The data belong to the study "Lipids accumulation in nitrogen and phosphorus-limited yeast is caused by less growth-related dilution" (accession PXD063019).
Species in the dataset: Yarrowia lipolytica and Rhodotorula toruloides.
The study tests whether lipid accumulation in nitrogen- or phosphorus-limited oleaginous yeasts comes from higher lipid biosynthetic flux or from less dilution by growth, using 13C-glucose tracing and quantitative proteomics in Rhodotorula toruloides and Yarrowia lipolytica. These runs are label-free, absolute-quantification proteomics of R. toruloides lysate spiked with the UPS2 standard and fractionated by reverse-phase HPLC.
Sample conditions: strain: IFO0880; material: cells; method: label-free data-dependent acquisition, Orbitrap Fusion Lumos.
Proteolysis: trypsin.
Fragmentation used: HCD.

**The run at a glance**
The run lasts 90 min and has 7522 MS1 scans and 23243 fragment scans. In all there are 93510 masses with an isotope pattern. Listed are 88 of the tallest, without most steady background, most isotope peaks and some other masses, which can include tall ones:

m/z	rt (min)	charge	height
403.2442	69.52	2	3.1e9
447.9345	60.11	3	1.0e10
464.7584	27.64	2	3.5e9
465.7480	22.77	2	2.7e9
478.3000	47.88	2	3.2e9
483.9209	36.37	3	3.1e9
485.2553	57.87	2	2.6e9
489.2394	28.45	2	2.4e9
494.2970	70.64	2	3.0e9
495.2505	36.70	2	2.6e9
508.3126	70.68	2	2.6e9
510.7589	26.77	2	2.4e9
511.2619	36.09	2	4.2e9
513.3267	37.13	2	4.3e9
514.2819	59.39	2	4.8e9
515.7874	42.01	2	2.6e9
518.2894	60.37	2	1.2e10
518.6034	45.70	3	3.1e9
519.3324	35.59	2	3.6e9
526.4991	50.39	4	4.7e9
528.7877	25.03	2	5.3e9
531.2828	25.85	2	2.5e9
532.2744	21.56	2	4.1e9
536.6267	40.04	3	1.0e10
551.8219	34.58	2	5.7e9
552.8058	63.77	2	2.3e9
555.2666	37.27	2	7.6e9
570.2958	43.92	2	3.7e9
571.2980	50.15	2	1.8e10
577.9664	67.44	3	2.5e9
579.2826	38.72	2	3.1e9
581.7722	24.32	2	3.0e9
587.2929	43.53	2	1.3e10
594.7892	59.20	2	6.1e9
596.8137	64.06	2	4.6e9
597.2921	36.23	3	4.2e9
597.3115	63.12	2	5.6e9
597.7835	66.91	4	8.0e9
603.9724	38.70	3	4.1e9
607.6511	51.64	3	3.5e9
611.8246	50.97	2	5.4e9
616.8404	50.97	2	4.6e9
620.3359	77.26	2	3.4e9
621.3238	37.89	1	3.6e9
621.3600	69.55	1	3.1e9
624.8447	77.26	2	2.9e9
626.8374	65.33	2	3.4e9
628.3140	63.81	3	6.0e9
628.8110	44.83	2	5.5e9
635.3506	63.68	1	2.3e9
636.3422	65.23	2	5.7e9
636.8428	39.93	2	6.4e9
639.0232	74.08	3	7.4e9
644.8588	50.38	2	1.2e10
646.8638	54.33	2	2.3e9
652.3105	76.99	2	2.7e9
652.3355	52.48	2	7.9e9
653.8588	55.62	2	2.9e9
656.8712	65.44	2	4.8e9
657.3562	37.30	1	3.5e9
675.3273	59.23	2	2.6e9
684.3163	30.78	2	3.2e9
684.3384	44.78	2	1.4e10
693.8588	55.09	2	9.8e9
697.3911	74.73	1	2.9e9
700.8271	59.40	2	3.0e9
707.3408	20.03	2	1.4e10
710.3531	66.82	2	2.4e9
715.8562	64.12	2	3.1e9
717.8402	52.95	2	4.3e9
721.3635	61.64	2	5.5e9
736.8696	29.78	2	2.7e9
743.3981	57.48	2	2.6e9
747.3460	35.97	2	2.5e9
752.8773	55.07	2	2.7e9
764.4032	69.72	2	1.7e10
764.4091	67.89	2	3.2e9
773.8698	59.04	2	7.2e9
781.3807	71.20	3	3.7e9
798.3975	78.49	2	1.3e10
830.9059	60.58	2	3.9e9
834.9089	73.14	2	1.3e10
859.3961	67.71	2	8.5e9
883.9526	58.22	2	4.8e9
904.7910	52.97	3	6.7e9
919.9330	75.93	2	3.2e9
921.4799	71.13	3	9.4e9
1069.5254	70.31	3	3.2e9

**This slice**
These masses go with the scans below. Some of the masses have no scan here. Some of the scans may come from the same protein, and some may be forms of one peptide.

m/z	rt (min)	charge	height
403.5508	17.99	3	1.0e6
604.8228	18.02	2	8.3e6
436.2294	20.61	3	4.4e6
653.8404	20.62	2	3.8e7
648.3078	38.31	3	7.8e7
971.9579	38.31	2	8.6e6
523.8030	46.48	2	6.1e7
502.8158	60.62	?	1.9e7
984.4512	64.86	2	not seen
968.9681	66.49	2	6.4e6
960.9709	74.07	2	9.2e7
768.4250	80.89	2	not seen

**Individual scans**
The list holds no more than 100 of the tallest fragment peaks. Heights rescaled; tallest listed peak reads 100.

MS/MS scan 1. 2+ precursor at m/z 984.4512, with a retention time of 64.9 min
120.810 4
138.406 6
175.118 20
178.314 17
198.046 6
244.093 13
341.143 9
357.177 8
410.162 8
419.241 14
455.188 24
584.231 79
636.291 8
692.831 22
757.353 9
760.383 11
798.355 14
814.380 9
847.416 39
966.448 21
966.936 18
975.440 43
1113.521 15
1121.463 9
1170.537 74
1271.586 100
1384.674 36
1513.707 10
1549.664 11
Candidate sequences:
1) [Gln->pyro-Glu]-QTQNELTGEHSC[Nethylmaleimide]IMIR	99%
Protein: RNA cytidine acetyltransferase (FGENESH: predicted gene_15.219, A0A0K3CQU4)
Ion assignments: y1 (175.12), int(NE) (244.09), b3 (341.14), int(NEL) (357.18), y3 (419.24), b4 (455.19), b5 (584.23), y10++ (636.29), y11++ (692.83), y12++ (757.35), y5 (760.38), b7 (798.36), y13++ (814.38), y6 (847.42), y7-H2O (966.45), precursor-H2O++ (975.44), y8 (1113.52), y9 (1170.54), y10 (1271.59), y11 (1384.67), y12 (1513.71), b13 (1549.66)

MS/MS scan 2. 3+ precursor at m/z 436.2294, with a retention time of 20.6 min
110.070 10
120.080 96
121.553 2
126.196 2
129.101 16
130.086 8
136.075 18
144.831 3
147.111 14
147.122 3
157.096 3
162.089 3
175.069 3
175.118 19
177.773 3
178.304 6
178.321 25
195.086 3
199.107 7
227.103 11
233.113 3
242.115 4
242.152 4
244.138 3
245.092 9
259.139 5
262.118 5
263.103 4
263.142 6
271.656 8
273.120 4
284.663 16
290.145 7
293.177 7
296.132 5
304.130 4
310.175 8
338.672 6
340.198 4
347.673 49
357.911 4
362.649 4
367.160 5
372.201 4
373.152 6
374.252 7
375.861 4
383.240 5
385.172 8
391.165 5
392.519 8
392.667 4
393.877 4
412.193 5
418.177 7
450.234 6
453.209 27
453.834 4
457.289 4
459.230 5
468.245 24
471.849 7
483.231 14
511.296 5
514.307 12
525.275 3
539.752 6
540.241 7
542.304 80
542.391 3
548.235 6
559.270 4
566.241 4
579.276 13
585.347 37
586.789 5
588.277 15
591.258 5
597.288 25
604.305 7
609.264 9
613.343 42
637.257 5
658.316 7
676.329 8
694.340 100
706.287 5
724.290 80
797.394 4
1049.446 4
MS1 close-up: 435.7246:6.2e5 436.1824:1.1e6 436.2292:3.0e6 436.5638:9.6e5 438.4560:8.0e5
Candidate sequences:
1) SRLQGAPEGTYK	98%
Protein: FGENESH: predicted gene_10.30 protein (FGENESH: predicted gene_10.30, A0A0K3CKX2)
Ion assignments: y1-H2O (129.10), y1-NH3 (130.09), imm Y (136.08), y1 (147.11), b2 (244.14), b5-NH3++ (263.14), b5++ (271.66), y5-H2O++ (290.15), y2 (310.18), y6-H2O++ (338.67), b3-NH3 (340.20), y6++ (347.67), int(PEGT) (385.17), y4-H2O (450.23), y4 (468.25), a5 (514.31), b5-NH3 (525.28), b5 (542.30), int(PEGTY) (548.24), y5-H2O (579.28), a6 (585.35), y5 (597.29), b6 (613.34), y6-H2O (676.33), y6 (694.34)

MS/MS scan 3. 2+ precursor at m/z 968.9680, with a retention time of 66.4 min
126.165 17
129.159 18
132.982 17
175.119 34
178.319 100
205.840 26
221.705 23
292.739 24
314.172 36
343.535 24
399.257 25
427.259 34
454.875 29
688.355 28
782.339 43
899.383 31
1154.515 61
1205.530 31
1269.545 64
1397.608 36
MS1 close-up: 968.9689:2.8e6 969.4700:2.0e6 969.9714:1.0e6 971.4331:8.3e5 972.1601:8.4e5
Candidate sequences:
1) VVDILQDGPTGDIM[Oxidation]YER	90%
Protein: FGENESH: predicted gene_10.30 protein (FGENESH: predicted gene_10.30, A0A0K3CKX2)
Ion assignments: y1 (175.12), b3 (314.17), b4 (427.26), y7 (899.38), y10 (1154.52), y11 (1269.55), y12 (1397.61)

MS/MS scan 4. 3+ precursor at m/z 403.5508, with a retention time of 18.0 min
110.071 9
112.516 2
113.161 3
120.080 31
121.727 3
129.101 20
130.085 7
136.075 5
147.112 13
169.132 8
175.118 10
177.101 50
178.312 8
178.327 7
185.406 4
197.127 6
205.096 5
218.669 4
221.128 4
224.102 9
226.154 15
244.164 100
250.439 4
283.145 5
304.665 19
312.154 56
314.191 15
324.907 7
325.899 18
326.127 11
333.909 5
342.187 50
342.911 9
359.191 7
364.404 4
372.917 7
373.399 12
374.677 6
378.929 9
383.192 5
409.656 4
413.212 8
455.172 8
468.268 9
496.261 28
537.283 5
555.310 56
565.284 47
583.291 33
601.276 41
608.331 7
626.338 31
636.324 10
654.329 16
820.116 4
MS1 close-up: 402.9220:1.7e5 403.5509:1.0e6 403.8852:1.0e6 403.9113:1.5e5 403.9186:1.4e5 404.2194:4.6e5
Candidate sequences:
1) RGGAPGSAPVDPK	99%
Protein: Putative Zuotin (FGENESH: predicted gene_12.236, A0A0K3CP08)
Ion assignments: y1-H2O (129.10), y1-NH3 (130.09), y1 (147.11), int(PV-CO) (169.13), int(PV) (197.13), y2-H2O (226.15), y2 (244.16), b7-H2O++ (283.15), int(PVD) (312.15), a4 (314.19), b4 (342.19), y3 (359.19), int(APVD) (383.19), a6 (468.27), b6 (496.26), y5 (555.31), b7-H2O (565.28), b7 (583.29), y6-H2O (608.33), a8 (626.34), b8-H2O (636.32), b8 (654.33)

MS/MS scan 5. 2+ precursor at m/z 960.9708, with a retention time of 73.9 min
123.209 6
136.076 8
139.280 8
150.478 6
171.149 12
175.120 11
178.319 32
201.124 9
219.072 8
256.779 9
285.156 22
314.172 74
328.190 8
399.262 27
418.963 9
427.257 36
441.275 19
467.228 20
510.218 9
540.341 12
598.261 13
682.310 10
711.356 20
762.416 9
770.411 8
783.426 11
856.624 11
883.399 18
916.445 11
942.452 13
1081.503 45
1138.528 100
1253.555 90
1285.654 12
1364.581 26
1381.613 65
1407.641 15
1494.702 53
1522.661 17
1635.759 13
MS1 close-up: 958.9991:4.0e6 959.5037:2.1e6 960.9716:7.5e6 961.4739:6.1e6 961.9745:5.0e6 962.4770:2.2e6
Relative to scan 3, this peptide measures about 15.99 Da lighter. The peaks in common include scan 3's b3, b4 and y1. Moved by the same mass: scan 3's y7 to 883.40, y10 to 1138.53, y11 to 1253.56, y12 to 1381.61.
Candidate sequences:
1) VVDILQDGPTGDIMYER	99%
Protein: FGENESH: predicted gene_10.30 protein (FGENESH: predicted gene_10.30, A0A0K3CKX2)
Ion assignments: imm Y (136.08), a2 (171.15), y1 (175.12), b3 (314.17), int(VDI) (328.19), a4 (399.26), b4 (427.26), int(VDIL) (441.28), y3 (467.23), b5 (540.34), y4 (598.26), y12-H2O++ (682.31), y5 (711.36), b7 (783.43), y7 (883.40), y9 (1081.50), y10 (1138.53), y11 (1253.56), y12-NH3 (1364.58), y12 (1381.61), y13 (1494.70)

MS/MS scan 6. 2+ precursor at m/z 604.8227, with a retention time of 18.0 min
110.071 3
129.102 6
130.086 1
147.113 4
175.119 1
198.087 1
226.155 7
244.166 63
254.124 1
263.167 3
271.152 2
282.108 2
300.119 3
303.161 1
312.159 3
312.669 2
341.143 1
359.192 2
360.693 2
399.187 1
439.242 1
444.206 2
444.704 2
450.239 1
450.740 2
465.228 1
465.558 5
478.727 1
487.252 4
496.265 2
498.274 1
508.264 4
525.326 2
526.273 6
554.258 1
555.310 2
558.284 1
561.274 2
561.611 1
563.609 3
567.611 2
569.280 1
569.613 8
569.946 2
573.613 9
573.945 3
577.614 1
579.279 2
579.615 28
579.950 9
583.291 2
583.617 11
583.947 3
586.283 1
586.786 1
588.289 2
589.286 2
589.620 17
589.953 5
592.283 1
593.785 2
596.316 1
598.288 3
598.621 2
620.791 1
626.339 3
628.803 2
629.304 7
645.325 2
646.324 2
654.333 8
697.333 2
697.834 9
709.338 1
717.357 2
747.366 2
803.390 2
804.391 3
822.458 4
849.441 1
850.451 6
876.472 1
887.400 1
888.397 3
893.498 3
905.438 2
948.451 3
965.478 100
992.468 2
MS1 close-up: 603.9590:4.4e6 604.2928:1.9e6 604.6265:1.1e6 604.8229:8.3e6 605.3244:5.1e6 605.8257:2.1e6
The same neutral mass as scan 4, in a different charge state and at about the same time. Shared peaks include scan 4's b6, b7, b8, y1, y2, y3 and y5.
Candidate sequences:
1) RGGAPGSAPVDPK	99%
Protein: Putative Zuotin (FGENESH: predicted gene_12.236, A0A0K3CP08)
Ion assignments: y1-H2O (129.10), y1-NH3 (130.09), y1 (147.11), y2-H2O (226.16), y2 (244.17), b3-NH3 (254.12), b3 (271.15), y3 (359.19), b5 (439.24), b6 (496.27), y5 (555.31), b7 (583.29), precursor-NH3++ (596.32), a8 (626.34), b8 (654.33), a10 (822.46), y9-H2O (849.44), b10 (850.45), b11-NH3 (948.45), b11 (965.48)

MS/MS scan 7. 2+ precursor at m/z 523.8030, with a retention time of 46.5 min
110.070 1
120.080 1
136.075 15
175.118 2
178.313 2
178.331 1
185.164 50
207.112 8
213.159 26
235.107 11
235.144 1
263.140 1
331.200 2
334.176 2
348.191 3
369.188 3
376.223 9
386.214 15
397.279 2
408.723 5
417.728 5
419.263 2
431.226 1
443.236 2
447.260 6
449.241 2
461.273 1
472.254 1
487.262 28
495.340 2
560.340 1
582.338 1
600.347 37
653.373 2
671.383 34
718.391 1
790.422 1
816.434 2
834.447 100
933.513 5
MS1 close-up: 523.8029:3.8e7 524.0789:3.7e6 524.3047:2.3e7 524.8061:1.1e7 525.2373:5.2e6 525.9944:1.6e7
Candidate sequences:
1) LVYALTPNR	99%
Protein: FGENESH: predicted gene_10.30 protein (FGENESH: predicted gene_10.30, A0A0K3CKX2)
Ion assignments: imm Y (136.08), y1 (175.12), a2 (185.16), int(YA-CO) (207.11), b2 (213.16), int(YA) (235.11), int(VY-CO) (235.14), int(VY) (263.14), int(VYA) (334.18), int(YAL) (348.19), y3-NH3 (369.19), b3 (376.22), y3 (386.21), y7-H2O++ (408.72), y7++ (417.73), a4 (419.26), b4 (447.26), int(YALT) (449.24), y4 (487.26), b5 (560.34), y5-H2O (582.34), y5 (600.35), y6-H2O (653.37), y6 (671.38), y7-H2O (816.43), y7 (834.45), y8 (933.51)

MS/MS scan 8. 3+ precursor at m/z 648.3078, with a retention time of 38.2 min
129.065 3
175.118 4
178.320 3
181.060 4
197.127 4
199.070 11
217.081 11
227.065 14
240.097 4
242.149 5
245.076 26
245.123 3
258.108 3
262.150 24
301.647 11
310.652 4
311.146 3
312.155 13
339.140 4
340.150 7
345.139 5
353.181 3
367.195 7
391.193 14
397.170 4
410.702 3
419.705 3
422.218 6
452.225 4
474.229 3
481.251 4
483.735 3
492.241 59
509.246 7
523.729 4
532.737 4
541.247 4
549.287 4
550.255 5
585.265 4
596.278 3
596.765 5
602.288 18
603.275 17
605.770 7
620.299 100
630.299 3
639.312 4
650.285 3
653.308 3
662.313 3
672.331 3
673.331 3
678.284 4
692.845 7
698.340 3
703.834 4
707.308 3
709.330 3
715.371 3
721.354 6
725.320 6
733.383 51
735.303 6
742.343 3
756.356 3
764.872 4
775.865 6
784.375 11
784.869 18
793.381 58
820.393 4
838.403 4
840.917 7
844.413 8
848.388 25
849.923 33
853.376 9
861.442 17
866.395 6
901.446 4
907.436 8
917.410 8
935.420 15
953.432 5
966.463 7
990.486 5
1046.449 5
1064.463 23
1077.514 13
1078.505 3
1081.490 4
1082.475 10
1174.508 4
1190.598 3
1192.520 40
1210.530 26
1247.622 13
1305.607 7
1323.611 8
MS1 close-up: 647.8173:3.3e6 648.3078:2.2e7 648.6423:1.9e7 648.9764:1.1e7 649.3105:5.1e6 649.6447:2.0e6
Candidate sequences:
1) EDIGSGHGLSEQIQTESR	99%
Protein: Ribonuclease H2 subunit B (FGENESH: predicted gene_3.454, A0A0K3CBX7)
Ion assignments: y1 (175.12), a2 (217.08), b2-H2O (227.07), int(EQ-H2O) (240.10), int(QI) (242.15), b2 (245.08), y2-NH3 (245.12), int(EQ) (258.11), y2 (262.15), y5-H2O++ (301.65), y5++ (310.65), int(GSGH) (339.14), b3-H2O (340.15), int(SEQ) (345.14), y6++ (367.20), y3 (391.19), b4-H2O (397.17), y7-H2O++ (422.22), y4-H2O (474.23), y4 (492.24), b11-H2O++ (532.74), b12-H2O++ (596.77), y5-H2O (602.29), y5-NH3 (603.28), b12++ (605.77), y5 (620.30), b13-H2O++ (653.31), b13++ (662.31), b7-H2O (678.28), y12++ (692.85), y6-H2O (715.37), y13++ (721.35), y6 (733.38), b8-H2O (735.30), y14-NH3++ (756.36), y14++ (764.87), y15-H2O++ (784.38), y15-NH3++ (784.87), y15++ (793.38), a9 (838.40), y16-H2O++ (840.92), y7-NH3 (844.41), b9-H2O (848.39), y16++ (849.92), y7 (861.44), b9 (866.40), y17++ (907.44), b10-H2O (935.42), b10 (953.43), y8 (990.49), b11-H2O (1064.46), y9 (1077.51), b11 (1082.48), y10 (1190.60), b12-H2O (1192.52), b12 (1210.53), y11 (1247.62), b13-H2O (1305.61), b13 (1323.61)

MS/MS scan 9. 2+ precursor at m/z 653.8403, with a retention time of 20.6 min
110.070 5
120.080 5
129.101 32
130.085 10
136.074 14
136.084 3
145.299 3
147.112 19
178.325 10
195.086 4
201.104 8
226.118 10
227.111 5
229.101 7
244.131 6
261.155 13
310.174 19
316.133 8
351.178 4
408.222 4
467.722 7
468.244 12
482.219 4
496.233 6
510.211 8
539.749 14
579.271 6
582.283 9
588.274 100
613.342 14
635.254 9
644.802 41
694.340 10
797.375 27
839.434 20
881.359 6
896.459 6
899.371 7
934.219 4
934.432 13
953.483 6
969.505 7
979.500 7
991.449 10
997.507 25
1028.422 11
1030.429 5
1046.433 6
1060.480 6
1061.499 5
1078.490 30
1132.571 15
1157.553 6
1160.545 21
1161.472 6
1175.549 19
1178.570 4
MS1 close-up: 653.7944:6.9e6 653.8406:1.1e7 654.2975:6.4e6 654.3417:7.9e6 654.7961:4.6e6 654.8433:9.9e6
The same neutral mass as scan 2, in a different charge state and at about the same time. Recurring here: scan 2's b6, y1, y2, y4 and y6.
Candidate sequences:
1) SRLQGAPEGTYK	85%
2) other	15%
Protein: FGENESH: predicted gene_10.30 protein (FGENESH: predicted gene_10.30, A0A0K3CKX2)
Ion assignments: y1-H2O (129.10), y1-NH3 (130.09), imm Y (136.07), y1 (147.11), int(GAP) (226.12), b2-NH3 (227.11), y2 (310.17), y4 (468.24), y5-H2O (579.27), b6 (613.34), y6 (694.34), b8 (839.43), b9 (896.46), a10 (969.51), b10-H2O (979.50), b10 (997.51)
Likely interfering peptide: MPSGHSQSSFNK/2 at m/z 653.80, with b2 (229.10), y2 (261.16), b3 (316.13), y3 (408.22), b5 (510.21), y5 (582.28), y7 (797.38), b9 (899.37), y8 (934.43), b10 (1046.43), y10 (1078.49), y11 (1175.55)

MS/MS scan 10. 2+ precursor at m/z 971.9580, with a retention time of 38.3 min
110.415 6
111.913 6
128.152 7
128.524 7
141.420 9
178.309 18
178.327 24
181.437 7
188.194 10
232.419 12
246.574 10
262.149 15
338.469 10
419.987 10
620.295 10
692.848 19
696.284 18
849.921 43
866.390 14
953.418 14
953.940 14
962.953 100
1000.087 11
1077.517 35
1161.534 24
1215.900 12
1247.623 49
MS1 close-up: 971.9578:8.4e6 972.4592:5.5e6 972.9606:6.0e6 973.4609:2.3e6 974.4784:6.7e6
The same neutral mass as scan 8, in a different charge state and at about the same time. The peaks in common include that scan's b9, b10, y2, y5, y9, y11, y12++ and y16++.
Candidate sequences:
1) EDIGSGHGLSEQIQTESR	90%
Protein: Ribonuclease H2 subunit B (FGENESH: predicted gene_3.454, A0A0K3CBX7)
Ion assignments: y2 (262.15), y5 (620.30), y12++ (692.85), b7 (696.28), y16++ (849.92), b9 (866.39), b10 (953.42), precursor-H2O++ (962.95), y9 (1077.52), y11 (1247.62)

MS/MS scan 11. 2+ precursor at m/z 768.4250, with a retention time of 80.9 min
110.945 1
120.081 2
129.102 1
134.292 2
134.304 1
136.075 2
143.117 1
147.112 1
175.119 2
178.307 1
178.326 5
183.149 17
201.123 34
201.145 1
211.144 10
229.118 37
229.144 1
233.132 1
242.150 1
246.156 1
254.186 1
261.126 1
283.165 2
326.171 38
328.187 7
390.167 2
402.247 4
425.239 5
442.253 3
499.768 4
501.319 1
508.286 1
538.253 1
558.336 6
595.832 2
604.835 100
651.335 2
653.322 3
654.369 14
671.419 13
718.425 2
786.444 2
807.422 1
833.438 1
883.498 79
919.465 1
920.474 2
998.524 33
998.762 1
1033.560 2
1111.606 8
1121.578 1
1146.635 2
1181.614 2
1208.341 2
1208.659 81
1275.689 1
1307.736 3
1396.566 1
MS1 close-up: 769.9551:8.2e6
Candidate sequences:
1) DIVPLDPDLGVGVAR	99%
Protein: RNA cytidine acetyltransferase (FGENESH: predicted gene_15.219, A0A0K3CQU4)
Ion assignments: y1 (175.12), int(PL-CO) (183.15), a2 (201.12), int(PL) (211.14), b2 (229.12), y2 (246.16), int(PLD) (326.17), b3 (328.19), y4 (402.25), b4 (425.24), y9++ (442.25), y10++ (499.77), y5 (501.32), int(PLDPD) (538.25), y6 (558.34), y12-H2O++ (595.83), y12++ (604.84), int(PLDPDL) (651.34), y13++ (654.37), y7 (671.42), y8 (786.44), y9 (883.50), y10 (998.52), y11 (1111.61), y12 (1208.66), y13 (1307.74)

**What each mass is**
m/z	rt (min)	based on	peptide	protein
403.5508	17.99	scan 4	RGGAPGSAPVDPK	Putative Zuotin (A0A0K3CP08)
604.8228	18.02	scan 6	RGGAPGSAPVDPK	Putative Zuotin (A0A0K3CP08)
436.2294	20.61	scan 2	SRLQGAPEGTYK	FGENESH: predicted gene_10.30 protein (A0A0K3CKX2)
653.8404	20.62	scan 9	SRLQGAPEGTYK	FGENESH: predicted gene_10.30 protein (A0A0K3CKX2)
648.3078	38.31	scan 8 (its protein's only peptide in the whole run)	EDIGSGHGLSEQIQTESR	Ribonuclease H2 subunit B (A0A0K3CBX7) (rests on one peptide)
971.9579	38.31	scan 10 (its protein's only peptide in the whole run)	EDIGSGHGLSEQIQTESR	Ribonuclease H2 subunit B (A0A0K3CBX7) (rests on one peptide)
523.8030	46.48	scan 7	LVYALTPNR	FGENESH: predicted gene_10.30 protein (A0A0K3CKX2)
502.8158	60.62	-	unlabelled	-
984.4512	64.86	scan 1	[Gln->pyro-Glu]-QTQNELTGEHSC[Nethylmaleimide]IMIR	RNA cytidine acetyltransferase (A0A0K3CQU4)
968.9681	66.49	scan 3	VVDILQDGPTGDIM[Oxidation]YER	FGENESH: predicted gene_10.30 protein (A0A0K3CKX2)
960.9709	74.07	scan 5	VVDILQDGPTGDIMYER	FGENESH: predicted gene_10.30 protein (A0A0K3CKX2)
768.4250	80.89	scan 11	DIVPLDPDLGVGVAR	RNA cytidine acetyltransferase (A0A0K3CQU4)

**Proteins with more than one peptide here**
- Scans 1 and 11: 2 peptides of RNA cytidine acetyltransferase (FGENESH: predicted gene_15.219, A0A0K3CQU4). These scans cover residues 235-249 and 781-796 of its 1103 residues.
- Scans 2, 3, 5, 7 and 9: 3 peptides of FGENESH: predicted gene_10.30 protein (FGENESH: predicted gene_10.30, A0A0K3CKX2). These scans cover residues 110-126, 1898-1906 and 2038-2049 of its 2144 residues.